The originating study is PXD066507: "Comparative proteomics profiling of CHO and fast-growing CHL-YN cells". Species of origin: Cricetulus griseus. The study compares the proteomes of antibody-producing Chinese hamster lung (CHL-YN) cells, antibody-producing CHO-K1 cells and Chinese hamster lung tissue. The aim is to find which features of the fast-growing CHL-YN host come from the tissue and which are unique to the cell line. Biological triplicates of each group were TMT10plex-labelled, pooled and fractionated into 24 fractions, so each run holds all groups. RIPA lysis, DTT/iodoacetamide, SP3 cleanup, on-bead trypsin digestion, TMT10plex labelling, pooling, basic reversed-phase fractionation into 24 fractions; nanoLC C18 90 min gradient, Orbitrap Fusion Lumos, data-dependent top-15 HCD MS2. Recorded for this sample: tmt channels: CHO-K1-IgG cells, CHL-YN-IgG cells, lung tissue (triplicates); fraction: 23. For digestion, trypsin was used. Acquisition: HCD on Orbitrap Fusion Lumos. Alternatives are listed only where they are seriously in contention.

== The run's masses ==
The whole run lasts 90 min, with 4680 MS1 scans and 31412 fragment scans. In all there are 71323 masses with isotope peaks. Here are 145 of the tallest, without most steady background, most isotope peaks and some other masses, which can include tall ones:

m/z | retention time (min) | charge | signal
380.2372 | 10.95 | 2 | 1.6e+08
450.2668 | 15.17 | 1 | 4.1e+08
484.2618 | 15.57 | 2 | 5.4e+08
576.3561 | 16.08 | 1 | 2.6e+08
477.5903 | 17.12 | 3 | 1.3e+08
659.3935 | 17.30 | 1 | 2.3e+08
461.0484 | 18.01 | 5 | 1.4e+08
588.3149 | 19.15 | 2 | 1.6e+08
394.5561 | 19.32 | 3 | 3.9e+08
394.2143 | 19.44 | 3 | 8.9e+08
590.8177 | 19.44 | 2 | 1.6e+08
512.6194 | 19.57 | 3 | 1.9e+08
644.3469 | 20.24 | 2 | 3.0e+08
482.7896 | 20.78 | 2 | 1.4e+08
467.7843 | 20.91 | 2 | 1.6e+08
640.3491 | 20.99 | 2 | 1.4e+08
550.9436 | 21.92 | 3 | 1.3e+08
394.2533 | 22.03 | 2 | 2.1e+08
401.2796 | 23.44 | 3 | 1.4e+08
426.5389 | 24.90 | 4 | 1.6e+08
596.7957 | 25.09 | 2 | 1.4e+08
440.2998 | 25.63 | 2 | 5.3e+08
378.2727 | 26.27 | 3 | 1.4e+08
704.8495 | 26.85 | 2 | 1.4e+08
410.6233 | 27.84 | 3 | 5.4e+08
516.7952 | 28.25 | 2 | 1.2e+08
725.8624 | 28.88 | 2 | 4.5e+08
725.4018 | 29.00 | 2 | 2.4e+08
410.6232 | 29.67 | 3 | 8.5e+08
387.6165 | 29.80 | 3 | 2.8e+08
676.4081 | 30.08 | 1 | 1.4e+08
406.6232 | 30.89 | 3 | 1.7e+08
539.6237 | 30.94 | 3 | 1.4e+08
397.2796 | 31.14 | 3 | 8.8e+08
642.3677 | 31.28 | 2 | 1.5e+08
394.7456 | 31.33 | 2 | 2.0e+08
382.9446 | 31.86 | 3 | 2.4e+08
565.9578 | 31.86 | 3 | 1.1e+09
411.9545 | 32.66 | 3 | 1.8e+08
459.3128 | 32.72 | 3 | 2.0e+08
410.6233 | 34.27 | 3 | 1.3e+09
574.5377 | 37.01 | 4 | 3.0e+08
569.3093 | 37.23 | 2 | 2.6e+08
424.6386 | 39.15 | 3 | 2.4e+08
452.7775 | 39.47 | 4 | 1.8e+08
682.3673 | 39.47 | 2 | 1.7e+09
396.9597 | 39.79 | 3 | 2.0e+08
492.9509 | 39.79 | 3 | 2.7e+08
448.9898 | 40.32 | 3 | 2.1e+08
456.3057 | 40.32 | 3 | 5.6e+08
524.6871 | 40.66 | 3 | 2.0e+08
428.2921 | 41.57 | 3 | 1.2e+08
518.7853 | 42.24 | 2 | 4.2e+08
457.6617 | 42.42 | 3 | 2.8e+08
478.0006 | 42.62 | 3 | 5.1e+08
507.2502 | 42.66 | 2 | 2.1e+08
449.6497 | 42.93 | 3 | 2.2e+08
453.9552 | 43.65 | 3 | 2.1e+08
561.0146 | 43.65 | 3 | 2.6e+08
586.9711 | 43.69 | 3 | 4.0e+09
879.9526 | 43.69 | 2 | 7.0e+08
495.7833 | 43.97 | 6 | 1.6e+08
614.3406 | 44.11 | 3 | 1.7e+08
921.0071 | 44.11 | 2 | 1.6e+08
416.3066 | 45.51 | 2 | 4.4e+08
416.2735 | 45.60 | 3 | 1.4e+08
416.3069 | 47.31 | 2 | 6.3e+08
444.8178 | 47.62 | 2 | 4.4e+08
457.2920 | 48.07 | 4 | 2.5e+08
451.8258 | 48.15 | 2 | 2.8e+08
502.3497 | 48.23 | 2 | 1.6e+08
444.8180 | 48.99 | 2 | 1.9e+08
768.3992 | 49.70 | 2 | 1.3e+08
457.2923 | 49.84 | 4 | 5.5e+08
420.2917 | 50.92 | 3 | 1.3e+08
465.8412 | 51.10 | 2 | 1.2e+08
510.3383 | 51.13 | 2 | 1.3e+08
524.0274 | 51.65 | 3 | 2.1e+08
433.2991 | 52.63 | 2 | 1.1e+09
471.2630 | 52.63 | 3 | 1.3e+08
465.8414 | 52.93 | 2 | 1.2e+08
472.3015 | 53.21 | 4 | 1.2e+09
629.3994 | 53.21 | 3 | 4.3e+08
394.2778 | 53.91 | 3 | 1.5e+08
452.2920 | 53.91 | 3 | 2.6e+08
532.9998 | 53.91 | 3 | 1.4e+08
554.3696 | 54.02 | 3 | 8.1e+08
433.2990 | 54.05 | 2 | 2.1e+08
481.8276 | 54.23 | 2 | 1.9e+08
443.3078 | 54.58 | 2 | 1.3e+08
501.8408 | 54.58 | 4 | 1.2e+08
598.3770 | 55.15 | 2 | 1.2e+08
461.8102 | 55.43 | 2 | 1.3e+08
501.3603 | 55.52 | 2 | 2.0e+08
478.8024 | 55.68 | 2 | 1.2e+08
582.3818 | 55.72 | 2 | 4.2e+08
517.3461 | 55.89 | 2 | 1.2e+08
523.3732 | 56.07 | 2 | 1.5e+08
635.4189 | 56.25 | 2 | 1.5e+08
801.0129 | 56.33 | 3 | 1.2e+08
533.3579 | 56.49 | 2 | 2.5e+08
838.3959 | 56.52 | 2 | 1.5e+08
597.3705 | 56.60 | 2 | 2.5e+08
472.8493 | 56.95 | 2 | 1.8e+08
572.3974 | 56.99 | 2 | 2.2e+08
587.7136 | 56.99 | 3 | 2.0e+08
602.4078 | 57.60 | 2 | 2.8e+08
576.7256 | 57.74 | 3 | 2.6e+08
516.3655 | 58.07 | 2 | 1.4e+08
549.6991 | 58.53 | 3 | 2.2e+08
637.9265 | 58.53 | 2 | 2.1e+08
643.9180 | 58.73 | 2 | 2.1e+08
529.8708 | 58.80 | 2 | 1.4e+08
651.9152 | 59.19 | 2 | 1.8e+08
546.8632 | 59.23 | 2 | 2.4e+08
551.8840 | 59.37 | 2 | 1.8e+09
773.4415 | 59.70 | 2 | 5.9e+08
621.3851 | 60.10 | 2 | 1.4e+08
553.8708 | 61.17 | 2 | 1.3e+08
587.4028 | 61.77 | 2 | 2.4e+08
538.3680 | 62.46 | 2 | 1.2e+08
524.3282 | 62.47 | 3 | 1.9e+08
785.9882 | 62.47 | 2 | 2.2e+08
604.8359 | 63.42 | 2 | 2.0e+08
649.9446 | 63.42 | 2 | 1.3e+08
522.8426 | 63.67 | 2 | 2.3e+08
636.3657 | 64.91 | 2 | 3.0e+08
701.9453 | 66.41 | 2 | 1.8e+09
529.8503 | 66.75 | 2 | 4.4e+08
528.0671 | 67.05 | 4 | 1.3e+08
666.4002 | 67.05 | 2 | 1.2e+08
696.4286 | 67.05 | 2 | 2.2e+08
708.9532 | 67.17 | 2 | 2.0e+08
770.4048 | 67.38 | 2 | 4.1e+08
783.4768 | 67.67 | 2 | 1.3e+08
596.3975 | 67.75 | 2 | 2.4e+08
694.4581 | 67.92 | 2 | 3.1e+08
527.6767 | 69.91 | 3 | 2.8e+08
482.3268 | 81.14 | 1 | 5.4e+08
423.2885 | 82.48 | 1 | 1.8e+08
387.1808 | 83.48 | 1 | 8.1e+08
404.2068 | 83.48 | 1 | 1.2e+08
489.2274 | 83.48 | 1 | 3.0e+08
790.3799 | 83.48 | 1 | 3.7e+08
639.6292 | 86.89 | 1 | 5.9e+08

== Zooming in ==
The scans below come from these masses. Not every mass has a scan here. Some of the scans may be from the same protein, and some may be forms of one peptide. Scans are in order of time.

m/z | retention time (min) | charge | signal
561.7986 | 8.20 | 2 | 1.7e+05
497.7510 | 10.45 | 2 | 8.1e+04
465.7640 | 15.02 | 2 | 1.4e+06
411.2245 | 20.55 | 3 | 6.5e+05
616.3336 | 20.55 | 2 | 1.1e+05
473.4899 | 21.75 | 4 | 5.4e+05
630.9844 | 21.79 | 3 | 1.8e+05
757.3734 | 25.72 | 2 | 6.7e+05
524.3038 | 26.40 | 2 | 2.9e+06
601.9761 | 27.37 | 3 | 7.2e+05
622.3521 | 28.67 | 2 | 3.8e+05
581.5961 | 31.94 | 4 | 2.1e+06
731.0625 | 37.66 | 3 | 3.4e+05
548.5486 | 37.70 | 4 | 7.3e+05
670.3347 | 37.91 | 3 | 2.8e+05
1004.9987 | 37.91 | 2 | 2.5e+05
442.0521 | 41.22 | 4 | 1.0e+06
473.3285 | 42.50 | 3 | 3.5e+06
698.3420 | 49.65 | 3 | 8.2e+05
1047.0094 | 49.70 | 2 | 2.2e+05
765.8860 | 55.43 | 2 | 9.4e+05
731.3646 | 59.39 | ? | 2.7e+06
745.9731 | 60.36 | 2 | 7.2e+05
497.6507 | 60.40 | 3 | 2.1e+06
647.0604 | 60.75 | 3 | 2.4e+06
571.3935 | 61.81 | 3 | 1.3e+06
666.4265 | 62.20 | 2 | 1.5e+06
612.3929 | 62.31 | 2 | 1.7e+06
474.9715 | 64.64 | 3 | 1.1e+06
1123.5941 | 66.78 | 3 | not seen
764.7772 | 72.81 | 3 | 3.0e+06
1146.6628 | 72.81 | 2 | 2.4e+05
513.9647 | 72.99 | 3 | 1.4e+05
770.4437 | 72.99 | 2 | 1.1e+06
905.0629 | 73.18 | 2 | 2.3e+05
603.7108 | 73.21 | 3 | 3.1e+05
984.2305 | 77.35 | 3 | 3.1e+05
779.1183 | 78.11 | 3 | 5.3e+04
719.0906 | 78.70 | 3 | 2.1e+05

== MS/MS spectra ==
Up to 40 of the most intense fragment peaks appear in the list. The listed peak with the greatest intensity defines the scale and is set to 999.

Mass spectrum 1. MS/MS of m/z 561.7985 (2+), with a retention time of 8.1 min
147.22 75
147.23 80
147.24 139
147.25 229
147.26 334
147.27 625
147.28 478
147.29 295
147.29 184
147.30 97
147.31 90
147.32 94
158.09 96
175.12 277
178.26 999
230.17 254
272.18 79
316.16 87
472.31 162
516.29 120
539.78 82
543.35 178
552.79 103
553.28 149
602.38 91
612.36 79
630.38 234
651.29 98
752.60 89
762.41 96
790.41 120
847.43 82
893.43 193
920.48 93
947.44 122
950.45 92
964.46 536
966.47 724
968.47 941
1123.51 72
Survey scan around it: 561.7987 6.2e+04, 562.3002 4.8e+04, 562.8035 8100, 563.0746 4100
Annotated peaks:
mz,ion
175.12,y1
651.29,y6
472.31,b2
543.35,b3
630.38,b4
790.41,b5
847.43,b6
158.09,y1-NH3
316.16,y3-NH3
612.36,b4-H2O
602.38,a4
762.41,a5
552.79,precursor-H2O 2+
553.28,precursor-NH3 2+
230.17,cleaved tag
Sequence: K(tmt)NASC(cam)GTR (0.80) / (tmt)-KNASC(cam)GTR (0.05) / another sequence or form (0.15)
Localization is not certain.
From: Protein transport protein Sec61 subunit beta (Sec61b, G3H7H4)

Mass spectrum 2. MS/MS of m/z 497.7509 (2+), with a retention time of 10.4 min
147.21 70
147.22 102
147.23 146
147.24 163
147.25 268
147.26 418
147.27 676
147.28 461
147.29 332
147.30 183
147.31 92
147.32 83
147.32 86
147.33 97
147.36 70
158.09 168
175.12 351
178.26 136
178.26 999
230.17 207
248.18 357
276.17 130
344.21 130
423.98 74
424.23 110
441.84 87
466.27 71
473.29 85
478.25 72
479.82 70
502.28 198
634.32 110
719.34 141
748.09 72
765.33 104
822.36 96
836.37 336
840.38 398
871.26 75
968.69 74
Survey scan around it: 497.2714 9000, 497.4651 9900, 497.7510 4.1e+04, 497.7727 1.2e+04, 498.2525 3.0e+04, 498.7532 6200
Annotated peaks:
mz,ion
175.12,y1
276.17,y2
344.21,b1
502.28,b3
719.34,b5
158.09,y1-NH3
230.17,cleaved tag
Sequence: (tmt)-NASC(cam)GTR (0.90)
From: Protein transport protein Sec61 subunit beta (Sec61b, G3H7H4)

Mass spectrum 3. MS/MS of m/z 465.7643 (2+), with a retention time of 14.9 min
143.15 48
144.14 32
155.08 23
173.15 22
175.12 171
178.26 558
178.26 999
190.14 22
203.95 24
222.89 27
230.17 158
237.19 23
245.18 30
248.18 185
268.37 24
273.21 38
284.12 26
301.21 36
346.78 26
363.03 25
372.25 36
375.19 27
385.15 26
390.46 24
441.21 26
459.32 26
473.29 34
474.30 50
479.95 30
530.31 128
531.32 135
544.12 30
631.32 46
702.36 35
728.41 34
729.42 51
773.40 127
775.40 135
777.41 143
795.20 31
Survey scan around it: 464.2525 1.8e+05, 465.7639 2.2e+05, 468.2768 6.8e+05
Annotated peaks:
mz,ion
175.12,y1
301.21,b1
372.25,b2
473.29,b3
530.31,b4
441.21,y4-NH3
273.21,a1
230.17,cleaved tag
Sequence: (tmt)-AATGPER (0.90)
From: LOW QUALITY PROTEIN: retrotransposon-derived protein PEG10 isoform X2 (Peg10, A0A9J7HAH7)

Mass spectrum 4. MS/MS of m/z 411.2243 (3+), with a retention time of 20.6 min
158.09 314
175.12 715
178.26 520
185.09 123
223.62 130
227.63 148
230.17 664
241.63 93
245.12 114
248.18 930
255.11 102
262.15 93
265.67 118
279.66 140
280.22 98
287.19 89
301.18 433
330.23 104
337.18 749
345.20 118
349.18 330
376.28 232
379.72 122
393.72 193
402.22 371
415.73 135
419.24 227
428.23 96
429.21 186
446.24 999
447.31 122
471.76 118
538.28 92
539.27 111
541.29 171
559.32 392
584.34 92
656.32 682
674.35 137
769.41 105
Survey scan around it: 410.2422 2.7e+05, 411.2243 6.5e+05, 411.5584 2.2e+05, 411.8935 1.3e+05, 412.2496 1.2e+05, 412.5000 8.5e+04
Annotated peaks:
mz,ion
175.12,y1
262.15,y2
349.18,y3
446.24,y4
223.62,y4 2+
559.32,y5
674.35,y6
415.73,y7 2+
287.19,b1
402.22,b2
279.66,b3 2+
337.18,b4 2+
393.72,b5 2+
158.09,y1-NH3
245.12,y2-NH3
428.23,y4-H2O
429.21,y4-NH3
541.29,b3-NH3
656.32,b4-NH3
769.41,b5-NH3
185.09,int PS
230.17,cleaved tag
Sequence: (tmt)-GDRDLPSSR (0.99)
From: RNA-binding protein 15 (Rbm15, A0A8C2L987)

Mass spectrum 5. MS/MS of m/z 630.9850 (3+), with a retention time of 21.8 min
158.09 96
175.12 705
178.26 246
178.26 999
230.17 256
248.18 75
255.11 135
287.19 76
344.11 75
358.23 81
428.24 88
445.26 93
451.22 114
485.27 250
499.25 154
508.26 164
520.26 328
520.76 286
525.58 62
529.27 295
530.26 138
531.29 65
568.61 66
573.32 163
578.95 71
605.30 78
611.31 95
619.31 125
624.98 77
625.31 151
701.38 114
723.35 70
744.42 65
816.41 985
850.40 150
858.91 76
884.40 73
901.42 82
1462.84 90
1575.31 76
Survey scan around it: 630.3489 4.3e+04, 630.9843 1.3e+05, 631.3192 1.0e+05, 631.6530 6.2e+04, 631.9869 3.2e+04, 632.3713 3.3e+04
Annotated peaks:
mz,ion
175.12,y1
287.19,b1
358.23,b2
445.26,b3
573.32,b4
701.38,b5
816.41,b6
723.35,b11 2+
858.91,b13 2+
158.09,y1-NH3
428.24,y3-H2O
529.27,y8-H2O 2+
850.40,b13-NH3 2+
624.98,precursor-H2O 3+
625.31,precursor-NH3 3+
230.17,cleaved tag
Sequence: (tmt)-GASQQDPNRFDRDR (0.95)
From: Transient receptor potential cation channel subfamily V member 2 (Trpv2, A0A8C2MCB2)

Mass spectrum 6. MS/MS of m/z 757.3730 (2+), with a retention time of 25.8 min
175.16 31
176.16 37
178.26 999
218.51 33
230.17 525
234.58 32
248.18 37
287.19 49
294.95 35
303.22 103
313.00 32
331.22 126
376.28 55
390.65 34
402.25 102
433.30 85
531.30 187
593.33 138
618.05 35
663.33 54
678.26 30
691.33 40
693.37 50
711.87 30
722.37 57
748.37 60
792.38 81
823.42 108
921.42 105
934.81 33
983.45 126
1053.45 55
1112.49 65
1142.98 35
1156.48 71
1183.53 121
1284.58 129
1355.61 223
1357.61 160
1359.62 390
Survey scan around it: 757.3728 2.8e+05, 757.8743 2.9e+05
Annotated peaks:
mz,ion
376.28,y1
433.30,y2
593.33,y3
722.37,y4
823.42,y5
983.45,y6
1112.49,y7
1183.53,y8
331.22,b1
402.25,b2
531.30,b3
691.33,b4
792.38,b5
921.42,b6
303.22,a1
663.33,a4
748.37,precursor-H2O 2+
230.17,cleaved tag
Sequence: (tmt)-TAEC(cam)TEC(cam)GK(tmt) (0.99)
From: Zinc finger protein 672 (Znf672, A0A8C2LHB6)

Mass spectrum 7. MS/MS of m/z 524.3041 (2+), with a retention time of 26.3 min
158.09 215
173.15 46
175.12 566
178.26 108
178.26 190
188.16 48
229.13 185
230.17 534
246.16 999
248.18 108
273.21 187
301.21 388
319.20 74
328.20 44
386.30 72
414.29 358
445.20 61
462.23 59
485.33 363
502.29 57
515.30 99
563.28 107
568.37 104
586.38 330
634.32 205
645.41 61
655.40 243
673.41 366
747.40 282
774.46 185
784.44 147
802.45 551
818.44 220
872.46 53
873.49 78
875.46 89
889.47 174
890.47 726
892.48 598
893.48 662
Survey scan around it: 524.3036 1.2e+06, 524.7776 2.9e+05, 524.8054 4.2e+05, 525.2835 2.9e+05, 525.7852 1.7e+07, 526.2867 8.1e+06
Annotated peaks:
mz,ion
175.12,y1
246.16,y2
462.23,y4
563.28,y5
634.32,y6
747.40,y7
301.21,b1
414.29,b2
485.33,b3
586.38,b4
673.41,b5
802.45,b6
873.49,b7
158.09,y1-NH3
229.13,y2-NH3
445.20,y4-NH3
568.37,b4-H2O
655.40,b5-H2O
784.44,b6-H2O
273.21,a1
386.30,a2
645.41,a5
774.46,a6
515.30,precursor-H2O 2+
230.17,cleaved tag
Sequence: (tmt)-ALATSEAR (0.99)
From: ARF GTPase-activating protein GIT1 (I79_013368, G3HRA3)

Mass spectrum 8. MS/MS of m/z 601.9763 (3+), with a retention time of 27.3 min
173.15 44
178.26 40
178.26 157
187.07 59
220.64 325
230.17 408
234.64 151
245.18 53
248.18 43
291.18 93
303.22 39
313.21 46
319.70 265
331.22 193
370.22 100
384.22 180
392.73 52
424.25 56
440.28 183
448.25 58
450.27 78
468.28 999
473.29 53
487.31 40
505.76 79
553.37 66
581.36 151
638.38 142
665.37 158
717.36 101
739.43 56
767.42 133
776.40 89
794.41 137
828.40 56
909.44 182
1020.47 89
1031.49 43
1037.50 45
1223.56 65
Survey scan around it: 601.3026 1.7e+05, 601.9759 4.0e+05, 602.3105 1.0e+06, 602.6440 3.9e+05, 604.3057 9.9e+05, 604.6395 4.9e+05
Annotated peaks:
mz,ion
665.37,y4
794.41,y5
909.44,y6
1037.50,y7
1223.56,y9
331.22,b1
468.28,b2
234.64,b2 2+
581.36,b3
291.18,b3 2+
638.38,b4
319.70,b4 2+
767.42,b5
384.22,b5 2+
448.25,b6 2+
505.76,b7 2+
776.40,y5-H2O
1020.47,y7-NH3
450.27,b2-H2O
303.22,a1
440.28,a2
553.37,a3
739.43,a5
187.07,int GE
473.29,int K(tmt)D
487.31,int EK(tmt)
717.36,int DEK(tmt)D
230.17,cleaved tag
Sequence: (tmt)-THLGEQDEK(tmt)DSS (0.99)
From: Zinc finger protein 691 (Znf691, G3HFF1)

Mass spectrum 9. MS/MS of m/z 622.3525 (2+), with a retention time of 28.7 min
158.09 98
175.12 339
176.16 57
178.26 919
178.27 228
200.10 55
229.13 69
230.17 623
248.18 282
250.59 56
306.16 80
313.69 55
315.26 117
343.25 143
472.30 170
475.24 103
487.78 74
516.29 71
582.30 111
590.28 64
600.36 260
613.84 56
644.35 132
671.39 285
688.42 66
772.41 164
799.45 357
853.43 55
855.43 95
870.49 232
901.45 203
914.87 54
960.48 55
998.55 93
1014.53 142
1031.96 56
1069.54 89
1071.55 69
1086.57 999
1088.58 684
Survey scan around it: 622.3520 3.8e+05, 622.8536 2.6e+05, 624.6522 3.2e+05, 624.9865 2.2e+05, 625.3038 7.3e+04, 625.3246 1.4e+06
Annotated peaks:
mz,ion
175.12,y1
644.35,y6
772.41,y7
901.45,y8
343.25,b1
472.30,b2
600.36,b3
671.39,b4
799.45,b5
870.49,b6
998.55,b7
158.09,y1-NH3
229.13,y2-NH3
315.26,a1
613.84,precursor-NH3 2+
230.17,cleaved tag
Sequence: (tmt)-LEQAQAQAR (0.99)
From: KN motif and ankyrin repeat domain-containing protein 3 isoform X2 (Kank3, A0A9J7GZ29)

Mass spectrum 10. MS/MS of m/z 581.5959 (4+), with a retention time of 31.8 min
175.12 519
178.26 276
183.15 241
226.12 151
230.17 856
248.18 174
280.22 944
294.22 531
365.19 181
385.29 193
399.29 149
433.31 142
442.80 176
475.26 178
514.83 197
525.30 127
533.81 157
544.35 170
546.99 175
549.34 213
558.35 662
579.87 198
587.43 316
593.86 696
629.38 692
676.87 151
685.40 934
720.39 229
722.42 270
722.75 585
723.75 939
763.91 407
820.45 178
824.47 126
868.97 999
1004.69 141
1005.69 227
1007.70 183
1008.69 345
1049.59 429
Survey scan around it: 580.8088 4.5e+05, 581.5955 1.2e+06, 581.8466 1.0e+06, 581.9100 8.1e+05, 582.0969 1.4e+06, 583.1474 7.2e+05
Annotated peaks:
mz,ion
175.12,y1
475.26,y4
685.40,y6
533.81,y9 2+
676.87,y13 2+
720.39,y14 2+
763.91,y15 2+
820.45,y16 2+
868.97,y17 2+
587.43,b1
294.22,b1 2+
399.29,b3 2+
442.80,b4 2+
514.83,b6 2+
558.35,b7 2+
593.86,b8 2+
629.38,b9 2+
546.99,b12 3+
824.47,y7-NH3
1049.59,y9-NH3
525.30,y9-NH3 2+
549.34,b7-H2O 2+
226.12,int PQ
230.17,cleaved tag
Sequence: (tmt)-K(tmt)PLSSGSAAPQRPIATQR (0.99)
From: Microtubule-associated protein RP/EB family member 1 (Mapre1, G3HE84)

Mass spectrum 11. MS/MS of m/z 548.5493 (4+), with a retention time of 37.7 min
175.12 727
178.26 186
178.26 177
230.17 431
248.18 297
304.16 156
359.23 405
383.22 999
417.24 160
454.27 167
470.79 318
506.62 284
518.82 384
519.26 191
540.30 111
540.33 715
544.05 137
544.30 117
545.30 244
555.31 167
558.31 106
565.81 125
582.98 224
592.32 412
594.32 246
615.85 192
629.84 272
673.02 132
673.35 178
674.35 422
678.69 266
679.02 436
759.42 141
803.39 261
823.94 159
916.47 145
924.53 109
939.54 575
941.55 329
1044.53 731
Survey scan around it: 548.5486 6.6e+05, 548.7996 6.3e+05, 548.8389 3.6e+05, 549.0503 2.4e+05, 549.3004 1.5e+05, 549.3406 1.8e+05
Annotated peaks:
mz,ion
175.12,y1
304.16,y2
417.24,y3
545.30,y4
674.35,y5
803.39,y6
916.47,y7
1044.53,y9
558.31,y12 3+
519.26,b3
383.22,b6 3+
759.42,b10 2+
506.62,b10 3+
823.94,b11 2+
592.32,b12 3+
565.81,b6-NH3 2+
594.32,b7-NH3 2+
629.84,b8-NH3 2+
544.05,precursor-H2O 4+
544.30,precursor-NH3 4+
230.17,cleaved tag
Sequence: (tmt)-SSDRK(tmt)DGALEEQIER (0.99)
From: Nuclear cap-binding protein subunit 1 (Ncbp1, A0A8C2MCE4)

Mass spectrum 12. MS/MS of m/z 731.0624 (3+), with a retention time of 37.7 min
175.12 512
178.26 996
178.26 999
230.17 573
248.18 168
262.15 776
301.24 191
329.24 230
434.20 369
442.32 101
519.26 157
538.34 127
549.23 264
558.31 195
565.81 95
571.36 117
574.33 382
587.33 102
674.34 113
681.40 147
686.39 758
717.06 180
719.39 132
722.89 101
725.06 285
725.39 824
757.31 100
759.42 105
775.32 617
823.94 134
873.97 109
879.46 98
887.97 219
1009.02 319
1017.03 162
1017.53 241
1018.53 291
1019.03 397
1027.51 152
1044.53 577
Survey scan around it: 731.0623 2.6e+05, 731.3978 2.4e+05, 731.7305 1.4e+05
The same neutral mass as scan 11, at another charge and at about the same time. The peaks in common include that scan's b3, b10 2+, b11 2+, y1, y5, y9 and y12 3+.
Annotated peaks:
mz,ion
175.12,y1
674.34,y5
1044.53,y9
558.31,y12 3+
519.26,b3
574.33,b6 2+
759.42,b10 2+
823.94,b11 2+
887.97,b12 2+
1009.02,b14 2+
1027.51,y9-NH3
565.81,b6-NH3 2+
686.39,b9-NH3 2+
879.46,b12-NH3 2+
725.06,precursor-H2O 3+
725.39,precursor-NH3 3+
230.17,cleaved tag
Sequence: (tmt)-SSDRK(tmt)DGALEEQIER (0.90)
From: Nuclear cap-binding protein subunit 1 (Ncbp1, A0A8C2MCE4)

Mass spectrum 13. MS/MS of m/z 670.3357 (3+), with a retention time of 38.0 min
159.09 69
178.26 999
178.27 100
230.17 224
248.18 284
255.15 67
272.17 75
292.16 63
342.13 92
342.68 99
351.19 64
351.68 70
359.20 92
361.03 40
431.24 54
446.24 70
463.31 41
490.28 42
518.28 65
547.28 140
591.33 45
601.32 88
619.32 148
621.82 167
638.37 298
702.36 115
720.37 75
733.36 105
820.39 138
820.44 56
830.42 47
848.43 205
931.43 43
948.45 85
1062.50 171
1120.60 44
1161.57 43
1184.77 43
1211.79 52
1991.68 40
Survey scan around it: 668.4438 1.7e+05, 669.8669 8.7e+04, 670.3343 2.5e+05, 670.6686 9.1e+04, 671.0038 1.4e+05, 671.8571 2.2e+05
Annotated peaks:
mz,ion
272.17,y2
446.24,y4
547.28,y5
733.36,y6
820.39,y7
948.45,y8
1062.50,y9
1161.57,y10
431.24,b2
518.28,b3
619.32,b4
720.37,b5
848.43,b6
255.15,y2-NH3
931.43,y8-NH3
601.32,b4-H2O
702.36,b5-H2O
830.42,b6-H2O
490.28,a3
591.33,a4
159.09,immonium W
230.17,cleaved tag
Sequence: (tmt)-SNSTTQVNQSWTSSPR (0.99)
From: Centrosomal protein of 131 kDa isoform X1 (Cep131, A0A9J7JNT5)

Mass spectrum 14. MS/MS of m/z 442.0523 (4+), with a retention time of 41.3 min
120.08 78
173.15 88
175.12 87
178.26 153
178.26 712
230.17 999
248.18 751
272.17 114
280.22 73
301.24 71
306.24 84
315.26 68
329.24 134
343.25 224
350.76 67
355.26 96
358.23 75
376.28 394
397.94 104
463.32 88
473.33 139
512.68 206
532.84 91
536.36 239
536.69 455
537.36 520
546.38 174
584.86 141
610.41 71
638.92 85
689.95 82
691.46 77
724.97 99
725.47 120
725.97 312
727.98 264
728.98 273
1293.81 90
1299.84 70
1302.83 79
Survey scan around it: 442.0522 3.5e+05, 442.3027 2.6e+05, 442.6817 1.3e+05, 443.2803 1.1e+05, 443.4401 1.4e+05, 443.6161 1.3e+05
Annotated peaks:
mz,ion
376.28,y1
546.38,y3
610.41,b4 2+
638.92,b5 2+
120.08,immonium F
230.17,cleaved tag
Sequence: (tmt)-K(tmt)K(tmt)FQGIK(tmt) (0.90)
From: Destrin (Dstn, G3GVX2)

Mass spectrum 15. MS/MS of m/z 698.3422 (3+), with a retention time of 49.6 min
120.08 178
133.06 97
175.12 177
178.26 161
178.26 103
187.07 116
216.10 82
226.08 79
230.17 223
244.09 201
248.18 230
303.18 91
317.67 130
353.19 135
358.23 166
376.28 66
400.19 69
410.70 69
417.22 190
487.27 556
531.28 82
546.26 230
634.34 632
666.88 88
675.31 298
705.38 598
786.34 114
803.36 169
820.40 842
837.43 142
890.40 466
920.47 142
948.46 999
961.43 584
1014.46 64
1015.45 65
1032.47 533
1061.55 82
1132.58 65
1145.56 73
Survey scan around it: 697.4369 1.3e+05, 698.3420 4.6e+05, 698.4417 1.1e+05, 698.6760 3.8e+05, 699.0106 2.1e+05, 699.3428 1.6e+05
Annotated peaks:
mz,ion
175.12,y1
303.18,y2
417.22,y3
546.26,y4
675.31,y5
803.36,y6
890.40,y7
961.43,y8
1032.47,y9
1145.56,y10
358.23,b1
487.27,b2
634.34,b3
705.38,b4
820.40,b5
948.46,b6
1061.55,b7
1132.58,b8
400.19,y3-NH3
786.34,y6-NH3
1014.46,y9-H2O
1015.45,y9-NH3
920.47,a6
187.07,int AD
216.10,int SQ
244.09,int DQ
120.08,immonium F
230.17,cleaved tag
Sequence: (tmt)-QEFADQLAASQEENQR (0.99)
From: Centrosomal protein of 131 kDa isoform X1 (Cep131, A0A9J7JNT5)

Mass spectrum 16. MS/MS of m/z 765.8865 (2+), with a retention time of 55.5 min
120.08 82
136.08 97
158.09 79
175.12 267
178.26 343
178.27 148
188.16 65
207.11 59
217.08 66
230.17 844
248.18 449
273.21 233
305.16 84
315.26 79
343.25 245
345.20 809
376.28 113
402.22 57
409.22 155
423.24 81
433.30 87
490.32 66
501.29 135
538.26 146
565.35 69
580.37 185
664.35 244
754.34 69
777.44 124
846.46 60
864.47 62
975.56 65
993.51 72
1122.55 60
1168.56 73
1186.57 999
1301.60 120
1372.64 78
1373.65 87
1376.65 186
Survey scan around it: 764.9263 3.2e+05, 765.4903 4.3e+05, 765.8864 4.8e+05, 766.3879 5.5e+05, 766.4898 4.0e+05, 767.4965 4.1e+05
Annotated peaks:
mz,ion
175.12,y1
409.22,y3
538.26,y4
754.34,y6
1186.57,y10
345.20,b1
402.22,b2
501.29,b3
664.35,b4
777.44,b5
864.47,b6
993.51,b7
1122.55,b8
158.09,y1-NH3
305.16,y2-NH3
1168.56,y10-H2O
846.46,b6-H2O
217.08,int SE
120.08,immonium F
136.08,immonium Y
230.17,cleaved tag
Sequence: (tmt)-N(deam)GVYISEESFR (0.99)
From: Kinesin-like protein KIF11 (LOC113839111, A0A9J7HDL4)

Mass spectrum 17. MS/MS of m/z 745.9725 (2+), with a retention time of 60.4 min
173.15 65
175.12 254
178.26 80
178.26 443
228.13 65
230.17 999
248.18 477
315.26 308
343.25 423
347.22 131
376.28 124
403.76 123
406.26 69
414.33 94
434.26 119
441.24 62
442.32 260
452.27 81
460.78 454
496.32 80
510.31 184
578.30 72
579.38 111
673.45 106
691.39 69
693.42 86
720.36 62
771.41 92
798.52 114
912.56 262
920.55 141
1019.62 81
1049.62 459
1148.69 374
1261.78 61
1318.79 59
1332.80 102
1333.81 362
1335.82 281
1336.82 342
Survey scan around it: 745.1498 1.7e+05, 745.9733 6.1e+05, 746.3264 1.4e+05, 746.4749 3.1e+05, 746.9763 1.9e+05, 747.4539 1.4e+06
Annotated peaks:
mz,ion
175.12,y1
798.52,y7
912.56,y8
1049.62,y9
1148.69,y10
343.25,b1
442.32,b2
579.38,b3
693.42,b4
403.76,b5 2+
920.55,b6
460.78,b6 2+
1019.62,b7
510.31,b7 2+
452.27,b6-NH3 2+
315.26,a1
414.33,a2
228.13,int NL
441.24,int NLNV
230.17,cleaved tag
Sequence: (tmt)-LVHNLNVILAR (0.99)
From: Alpha-2-macroglobulin receptor-associated protein (Lrpap1, A0A8C2MNG9)

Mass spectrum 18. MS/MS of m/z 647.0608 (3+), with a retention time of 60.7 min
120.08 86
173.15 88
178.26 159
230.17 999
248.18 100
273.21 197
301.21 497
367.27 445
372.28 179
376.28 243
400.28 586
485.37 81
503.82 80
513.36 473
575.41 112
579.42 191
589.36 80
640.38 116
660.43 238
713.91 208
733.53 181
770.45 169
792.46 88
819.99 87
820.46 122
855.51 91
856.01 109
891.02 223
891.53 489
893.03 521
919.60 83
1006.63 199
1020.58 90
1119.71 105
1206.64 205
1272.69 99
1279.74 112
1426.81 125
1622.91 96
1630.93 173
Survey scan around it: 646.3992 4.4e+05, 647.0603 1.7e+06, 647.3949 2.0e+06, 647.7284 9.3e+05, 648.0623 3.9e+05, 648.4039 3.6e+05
Annotated peaks:
mz,ion
376.28,y1
733.53,y2
367.27,y2 2+
919.60,y4
1006.63,y5
503.82,y5 2+
1119.71,y6
1279.74,y7
640.38,y7 2+
1426.81,y8
713.91,y8 2+
770.45,y9 2+
819.99,y10 2+
301.21,b1
400.28,b2
513.36,b3
660.43,b4
820.46,b5
1020.58,b7
1206.64,b9
273.21,a1
372.28,a2
485.37,a3
792.46,a5
120.08,immonium F
230.17,cleaved tag
Sequence: (tmt)-AVIFC(cam)LSADK(tmt)K(tmt) (0.99)
From: Destrin (Dstn, G3GVX2)

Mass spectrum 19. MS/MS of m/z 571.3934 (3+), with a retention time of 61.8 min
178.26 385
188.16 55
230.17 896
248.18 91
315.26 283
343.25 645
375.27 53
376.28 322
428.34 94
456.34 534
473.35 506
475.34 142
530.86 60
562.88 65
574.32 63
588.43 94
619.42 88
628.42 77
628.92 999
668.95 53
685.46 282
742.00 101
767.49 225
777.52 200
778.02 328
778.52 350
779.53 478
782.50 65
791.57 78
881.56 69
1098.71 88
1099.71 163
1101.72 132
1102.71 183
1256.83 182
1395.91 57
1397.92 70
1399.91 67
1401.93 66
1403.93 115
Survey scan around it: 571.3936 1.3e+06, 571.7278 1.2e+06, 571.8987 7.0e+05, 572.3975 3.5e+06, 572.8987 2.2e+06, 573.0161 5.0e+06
Annotated peaks:
mz,ion
376.28,y1
475.34,y2
588.43,y3
473.35,y4 2+
530.86,y5 2+
1256.83,y7
628.92,y7 2+
685.46,y8 2+
343.25,b1
456.34,b2
767.49,b5
562.88,b6 2+
619.42,b7 2+
668.95,b8 2+
315.26,a1
428.34,a2
782.50,int PVDK(tmt)L
881.56,int PVDK(tmt)LV
230.17,cleaved tag
Sequence: (tmt)-IIPVDK(tmt)LVK(tmt) (0.99)
From: Microtubule-associated protein RP/EB family member 1 (Mapre1, G3HE84)

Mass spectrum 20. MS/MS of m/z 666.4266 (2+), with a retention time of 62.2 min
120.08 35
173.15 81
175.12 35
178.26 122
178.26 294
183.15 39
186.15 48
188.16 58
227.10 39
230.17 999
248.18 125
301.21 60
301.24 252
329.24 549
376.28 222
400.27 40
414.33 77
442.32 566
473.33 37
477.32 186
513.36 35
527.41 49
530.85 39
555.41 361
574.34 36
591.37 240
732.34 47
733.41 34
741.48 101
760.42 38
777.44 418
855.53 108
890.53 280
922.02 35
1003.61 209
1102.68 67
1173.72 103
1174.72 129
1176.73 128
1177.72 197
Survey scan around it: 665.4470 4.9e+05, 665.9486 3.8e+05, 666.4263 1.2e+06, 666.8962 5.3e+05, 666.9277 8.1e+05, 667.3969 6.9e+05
Annotated peaks:
mz,ion
376.28,y1
477.32,y2
591.37,y3
777.44,y4
890.53,y5
1003.61,y6
329.24,b1
442.32,b2
555.41,b3
741.48,b4
855.53,b5
574.34,y3-NH3
760.42,y4-NH3
301.24,a1
414.33,a2
527.41,a3
230.17,cleaved tag
Sequence: (tmt)-VIIWNTK(tmt) (0.99)
From: Myoferlin (Myof, A0A9J7JD84)

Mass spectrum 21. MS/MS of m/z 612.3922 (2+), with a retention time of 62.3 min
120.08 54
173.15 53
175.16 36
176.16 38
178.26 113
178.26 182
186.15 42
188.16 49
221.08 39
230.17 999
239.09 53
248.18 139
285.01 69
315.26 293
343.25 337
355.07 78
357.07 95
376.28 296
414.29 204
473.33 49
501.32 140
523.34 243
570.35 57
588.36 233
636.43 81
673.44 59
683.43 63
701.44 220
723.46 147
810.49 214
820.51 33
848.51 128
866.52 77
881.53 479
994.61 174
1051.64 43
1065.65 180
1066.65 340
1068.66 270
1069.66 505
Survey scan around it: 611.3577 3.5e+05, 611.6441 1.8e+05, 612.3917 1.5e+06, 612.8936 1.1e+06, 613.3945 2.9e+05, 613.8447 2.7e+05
Annotated peaks:
mz,ion
376.28,y1
523.34,y2
636.43,y3
723.46,y4
810.49,y5
881.53,y6
343.25,b1
414.29,b2
501.32,b3
588.36,b4
701.44,b5
848.51,b6
570.35,b4-H2O
683.43,b5-H2O
315.26,a1
473.33,a3
673.44,a5
820.51,a6
120.08,immonium F
230.17,cleaved tag
Sequence: (tmt)-IASSLFK(tmt) (0.99)
From: Bcl-2 homologous antagonist/killer (Bak1, A1E3K4)

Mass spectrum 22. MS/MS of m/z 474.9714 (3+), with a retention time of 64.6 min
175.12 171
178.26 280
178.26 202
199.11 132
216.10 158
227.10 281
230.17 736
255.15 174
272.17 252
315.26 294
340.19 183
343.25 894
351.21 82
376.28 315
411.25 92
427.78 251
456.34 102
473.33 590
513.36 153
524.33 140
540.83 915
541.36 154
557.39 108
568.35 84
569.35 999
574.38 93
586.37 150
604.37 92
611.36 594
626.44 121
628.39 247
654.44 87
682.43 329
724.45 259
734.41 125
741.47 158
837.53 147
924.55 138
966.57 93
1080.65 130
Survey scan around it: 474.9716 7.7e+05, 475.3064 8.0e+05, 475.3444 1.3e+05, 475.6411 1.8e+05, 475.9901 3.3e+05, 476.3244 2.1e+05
Annotated peaks:
mz,ion
175.12,y1
272.17,y2
541.36,y4
628.39,y5
741.47,y6
427.78,y7 2+
1080.65,y9
540.83,y9 2+
343.25,b1
569.35,b3
682.43,b4
255.15,y2-NH3
411.25,y3-NH3
524.33,y4-NH3
611.36,y5-NH3
724.45,y6-NH3
837.53,y7-NH3
966.57,y8-NH3
315.26,a1
654.44,a4
199.11,int PE-CO
227.10,int PE
340.19,int PEL
230.17,cleaved tag
Sequence: (tmt)-IPELLSLRPR (0.90) / (tmt)-LLLERPSPIR (0.05)
Another sequence also explains some of the peaks.

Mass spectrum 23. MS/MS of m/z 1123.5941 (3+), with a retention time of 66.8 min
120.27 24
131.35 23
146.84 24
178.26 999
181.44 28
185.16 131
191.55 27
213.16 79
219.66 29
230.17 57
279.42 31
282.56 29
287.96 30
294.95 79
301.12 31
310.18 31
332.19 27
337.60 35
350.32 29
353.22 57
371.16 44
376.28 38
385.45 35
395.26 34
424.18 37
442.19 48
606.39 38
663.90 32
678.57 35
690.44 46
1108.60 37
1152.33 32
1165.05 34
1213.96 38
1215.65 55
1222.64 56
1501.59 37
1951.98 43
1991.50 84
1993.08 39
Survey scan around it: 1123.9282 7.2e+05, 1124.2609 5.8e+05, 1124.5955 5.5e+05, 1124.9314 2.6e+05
Annotated peaks: -
Sequence: unidentified

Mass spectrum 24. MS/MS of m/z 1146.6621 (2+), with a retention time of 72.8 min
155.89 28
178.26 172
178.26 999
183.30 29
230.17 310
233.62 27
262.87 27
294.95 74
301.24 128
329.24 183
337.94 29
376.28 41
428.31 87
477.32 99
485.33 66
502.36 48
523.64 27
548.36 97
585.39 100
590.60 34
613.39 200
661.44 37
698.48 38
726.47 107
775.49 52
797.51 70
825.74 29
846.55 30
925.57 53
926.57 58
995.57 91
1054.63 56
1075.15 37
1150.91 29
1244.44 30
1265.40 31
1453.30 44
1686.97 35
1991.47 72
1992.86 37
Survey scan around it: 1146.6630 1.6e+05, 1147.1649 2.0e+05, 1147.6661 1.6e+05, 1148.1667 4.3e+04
Annotated peaks:
mz,ion
376.28,y1
477.32,y2
548.36,y3
661.44,y4
775.49,y5
995.57,y7
329.24,b1
428.31,b2
485.33,b3
613.39,b4
726.47,b5
797.51,b6
925.57,b7
301.24,a1
585.39,a4
698.48,a5
230.17,cleaved tag
926.57,b7 13C
Sequence: (tmt)-VVGQLAQQMIGYNLATK(tmt) (0.99)
From: Succinate--CoA ligase [GDP-forming] subunit beta, mitochondrial (SUCLG2, A0A061I209)

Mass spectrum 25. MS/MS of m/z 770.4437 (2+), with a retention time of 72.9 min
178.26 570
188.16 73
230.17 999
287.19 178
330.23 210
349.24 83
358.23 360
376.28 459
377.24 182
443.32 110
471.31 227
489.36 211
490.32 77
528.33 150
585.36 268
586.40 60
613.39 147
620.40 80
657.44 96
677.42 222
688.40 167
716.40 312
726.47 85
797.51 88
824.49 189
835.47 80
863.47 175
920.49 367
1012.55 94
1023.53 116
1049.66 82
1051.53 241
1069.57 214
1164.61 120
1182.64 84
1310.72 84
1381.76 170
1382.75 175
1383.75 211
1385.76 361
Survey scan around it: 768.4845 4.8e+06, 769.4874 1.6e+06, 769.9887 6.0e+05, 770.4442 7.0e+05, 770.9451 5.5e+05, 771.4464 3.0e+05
Annotated peaks:
mz,ion
376.28,y1
489.36,y2
620.40,y3
677.42,y4
824.49,y5
1012.55,y7
1069.57,y8
287.19,b1
358.23,b2
471.31,b3
528.33,b4
585.36,b5
716.40,b6
863.47,b7
920.49,b8
1051.53,b9
1164.61,b10
330.23,a2
443.32,a3
688.40,a6
835.47,a7
1023.53,a9
230.17,cleaved tag
Sequence: (tmt)-GALGGMFGMLK(tmt) (0.99)
From: Signal recognition particle receptor subunit alpha (Srpra, G3HFJ5)

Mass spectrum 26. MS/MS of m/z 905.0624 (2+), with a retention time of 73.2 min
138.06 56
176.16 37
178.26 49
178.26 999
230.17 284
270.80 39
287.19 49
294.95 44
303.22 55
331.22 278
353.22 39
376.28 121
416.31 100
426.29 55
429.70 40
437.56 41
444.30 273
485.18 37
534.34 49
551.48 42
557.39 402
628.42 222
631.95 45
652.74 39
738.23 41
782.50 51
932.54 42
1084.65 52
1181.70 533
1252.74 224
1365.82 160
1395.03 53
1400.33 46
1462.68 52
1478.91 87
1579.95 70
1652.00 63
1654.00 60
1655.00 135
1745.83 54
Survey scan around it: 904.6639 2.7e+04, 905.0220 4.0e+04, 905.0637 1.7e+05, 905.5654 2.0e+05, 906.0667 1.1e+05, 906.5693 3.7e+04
Annotated peaks:
mz,ion
1084.65,y10
1181.70,y11
1252.74,y12
1365.82,y13
1478.91,y14
331.22,b1
444.30,b2
557.39,b3
628.42,b4
782.50,b6
426.29,b2-H2O
303.22,a1
416.31,a2
353.22,int PGVV
230.17,cleaved tag
Sequence: (tmt)-TILAPGVVSILNINR (0.90)
From: Kinesin-like protein KIF11 (LOC113839111, A0A9J7HDL4)

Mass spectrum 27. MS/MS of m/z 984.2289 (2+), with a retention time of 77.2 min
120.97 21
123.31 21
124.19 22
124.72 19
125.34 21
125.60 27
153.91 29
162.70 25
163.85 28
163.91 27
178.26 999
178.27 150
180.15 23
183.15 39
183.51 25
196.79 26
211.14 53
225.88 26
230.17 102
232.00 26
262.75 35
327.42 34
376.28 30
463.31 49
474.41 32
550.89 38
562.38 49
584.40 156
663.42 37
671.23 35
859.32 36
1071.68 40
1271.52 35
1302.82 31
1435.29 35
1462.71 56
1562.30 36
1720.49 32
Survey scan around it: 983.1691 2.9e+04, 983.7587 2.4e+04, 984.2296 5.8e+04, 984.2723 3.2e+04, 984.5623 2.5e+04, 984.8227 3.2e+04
Annotated peaks: -
Sequence: unknown

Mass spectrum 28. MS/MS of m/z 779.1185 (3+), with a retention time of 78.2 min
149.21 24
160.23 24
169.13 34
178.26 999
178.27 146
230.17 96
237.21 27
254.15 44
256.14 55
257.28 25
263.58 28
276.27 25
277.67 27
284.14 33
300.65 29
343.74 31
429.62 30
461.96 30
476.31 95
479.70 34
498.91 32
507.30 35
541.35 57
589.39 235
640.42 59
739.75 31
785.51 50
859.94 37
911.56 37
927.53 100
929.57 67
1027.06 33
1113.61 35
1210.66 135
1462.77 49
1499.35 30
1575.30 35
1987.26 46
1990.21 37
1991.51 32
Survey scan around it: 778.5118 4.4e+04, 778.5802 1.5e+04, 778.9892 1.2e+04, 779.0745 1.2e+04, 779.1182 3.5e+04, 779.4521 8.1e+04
Annotated peaks:
mz,ion
541.35,y5
640.42,y6
927.53,y9
1113.61,y10
1210.66,y11
476.31,b2
589.39,b3
785.51,b5
929.57,b7
911.56,b7-H2O
254.15,int GPV
230.17,cleaved tag
Sequence: (tmt)-FVLPVSGPVPWGTEVPGVIR (0.90)
From: Protein OSCP1 isoform X1 (Oscp1, A0A9J7J8G2)

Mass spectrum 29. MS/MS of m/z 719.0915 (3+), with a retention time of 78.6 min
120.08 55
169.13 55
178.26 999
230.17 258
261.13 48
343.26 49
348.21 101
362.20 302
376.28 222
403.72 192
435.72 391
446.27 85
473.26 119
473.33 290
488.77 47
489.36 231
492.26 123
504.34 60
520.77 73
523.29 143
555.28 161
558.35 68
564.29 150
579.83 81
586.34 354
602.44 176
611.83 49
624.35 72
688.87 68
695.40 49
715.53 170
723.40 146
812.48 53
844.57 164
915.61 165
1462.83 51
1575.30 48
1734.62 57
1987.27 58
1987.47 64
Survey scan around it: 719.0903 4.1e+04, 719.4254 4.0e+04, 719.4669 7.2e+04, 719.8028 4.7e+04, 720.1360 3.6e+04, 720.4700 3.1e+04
Annotated peaks:
mz,ion
376.28,y1
489.36,y2
602.44,y3
715.53,y4
844.57,y5
915.61,y6
473.26,b3
586.34,b4
723.40,b5
362.20,b5 2+
435.72,b6 2+
492.26,b7 2+
520.77,b8 2+
564.29,b9 2+
555.28,b9-H2O 2+
611.83,b10-H2O 2+
558.35,a4
695.40,a5
261.13,int M(ox)I
230.17,cleaved tag
Sequence: (tmt)-DGALHM(ox)IGSLAEILLK(tmt) (0.99)
From: Importin-7 (Ipo7, G3I7Z8)

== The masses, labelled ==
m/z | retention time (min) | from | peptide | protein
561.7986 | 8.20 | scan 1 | K(tmt)NASC(cam)GTR (site uncertain) | Sec61b
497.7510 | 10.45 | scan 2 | (tmt)-NASC(cam)GTR | Sec61b
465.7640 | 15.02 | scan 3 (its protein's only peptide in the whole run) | (tmt)-AATGPER | Peg10 (rests on one peptide)
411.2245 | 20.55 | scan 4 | (tmt)-GDRDLPSSR | Rbm15
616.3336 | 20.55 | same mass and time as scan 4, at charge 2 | (tmt)-GDRDLPSSR | Rbm15
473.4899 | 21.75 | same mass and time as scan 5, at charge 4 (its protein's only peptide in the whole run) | (tmt)-GASQQDPNRFDRDR | Trpv2 (rests on one peptide)
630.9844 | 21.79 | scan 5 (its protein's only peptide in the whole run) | (tmt)-GASQQDPNRFDRDR | Trpv2 (rests on one peptide)
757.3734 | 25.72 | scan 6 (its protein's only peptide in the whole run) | (tmt)-TAEC(cam)TEC(cam)GK(tmt) | Znf672 (rests on one peptide)
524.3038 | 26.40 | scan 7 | (tmt)-ALATSEAR | ARF GTPase-activating protein GIT1 (G3HRA3)
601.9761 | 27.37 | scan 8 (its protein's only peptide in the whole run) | (tmt)-THLGEQDEK(tmt)DSS | Znf691 (rests on one peptide)
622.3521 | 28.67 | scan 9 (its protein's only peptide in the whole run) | (tmt)-LEQAQAQAR | Kank3 (rests on one peptide)
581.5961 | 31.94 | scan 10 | (tmt)-K(tmt)PLSSGSAAPQRPIATQR | Mapre1
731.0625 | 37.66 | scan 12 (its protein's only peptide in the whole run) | (tmt)-SSDRK(tmt)DGALEEQIER | Ncbp1 (rests on one peptide)
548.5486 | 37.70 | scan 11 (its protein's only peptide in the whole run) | (tmt)-SSDRK(tmt)DGALEEQIER | Ncbp1 (rests on one peptide)
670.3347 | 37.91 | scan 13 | (tmt)-SNSTTQVNQSWTSSPR | Cep131
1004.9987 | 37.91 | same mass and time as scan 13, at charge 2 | (tmt)-SNSTTQVNQSWTSSPR | Cep131
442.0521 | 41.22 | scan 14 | (tmt)-K(tmt)K(tmt)FQGIK(tmt) | Dstn
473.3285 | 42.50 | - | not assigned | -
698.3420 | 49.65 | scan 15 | (tmt)-QEFADQLAASQEENQR | Cep131
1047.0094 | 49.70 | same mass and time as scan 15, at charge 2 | (tmt)-QEFADQLAASQEENQR | Cep131
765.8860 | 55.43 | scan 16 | (tmt)-N(deam)GVYISEESFR | Kinesin-like protein KIF11 (A0A9J7HDL4)
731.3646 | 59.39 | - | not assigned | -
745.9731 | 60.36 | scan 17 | (tmt)-LVHNLNVILAR | Lrpap1
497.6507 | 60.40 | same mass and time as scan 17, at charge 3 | (tmt)-LVHNLNVILAR | Lrpap1
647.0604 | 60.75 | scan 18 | (tmt)-AVIFC(cam)LSADK(tmt)K(tmt) | Dstn
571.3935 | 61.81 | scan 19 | (tmt)-IIPVDK(tmt)LVK(tmt) | Mapre1
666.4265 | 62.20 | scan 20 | (tmt)-VIIWNTK(tmt) | Myof
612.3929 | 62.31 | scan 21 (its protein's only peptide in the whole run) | (tmt)-IASSLFK(tmt) | Bak1 (rests on one peptide)
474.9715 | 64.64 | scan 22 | (tmt)-IPELLSLRPR | -
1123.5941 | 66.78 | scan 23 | not assigned | -
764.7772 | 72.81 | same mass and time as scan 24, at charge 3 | (tmt)-VVGQLAQQMIGYNLATK(tmt) | SUCLG2
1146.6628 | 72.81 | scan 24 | (tmt)-VVGQLAQQMIGYNLATK(tmt) | SUCLG2
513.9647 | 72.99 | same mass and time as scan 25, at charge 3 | (tmt)-GALGGMFGMLK(tmt) | Srpra
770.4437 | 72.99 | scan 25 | (tmt)-GALGGMFGMLK(tmt) | Srpra
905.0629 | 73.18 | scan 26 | (tmt)-TILAPGVVSILNINR | Kinesin-like protein KIF11 (A0A9J7HDL4)
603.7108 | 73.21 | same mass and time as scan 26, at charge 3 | (tmt)-TILAPGVVSILNINR | Kinesin-like protein KIF11 (A0A9J7HDL4)
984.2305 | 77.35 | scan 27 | not assigned | -
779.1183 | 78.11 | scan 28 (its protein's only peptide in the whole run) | (tmt)-FVLPVSGPVPWGTEVPGVIR | Oscp1 (rests on one peptide)
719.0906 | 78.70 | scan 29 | (tmt)-DGALHM(ox)IGSLAEILLK(tmt) | Ipo7

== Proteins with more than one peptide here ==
- Scans 1 and 2: 2 peptides of Protein transport protein Sec61 subunit beta (Sec61b, G3H7H4). These scans cover residues 35-42 of its 96 residues.
- Scans 10 and 19: 2 peptides of Microtubule-associated protein RP/EB family member 1 (Mapre1, G3HE84). These scans cover residues 90-98 and 151-168 of its 268 residues.
- Scans 13 and 15: 2 peptides of Centrosomal protein of 131 kDa isoform X1 (Cep131, A0A9J7JNT5). These scans cover residues 76-91 and 991-1006 of its 1072 residues.
- Scans 14 and 18: 2 peptides of Destrin (Dstn, G3GVX2). These scans cover residues 35-45 and 126-132 of its 165 residues.
- Scans 16 and 26: 2 peptides of Kinesin-like protein KIF11 (LOC113839111, A0A9J7HDL4). These scans cover residues 396-406 and 638-652 of its 1051 residues.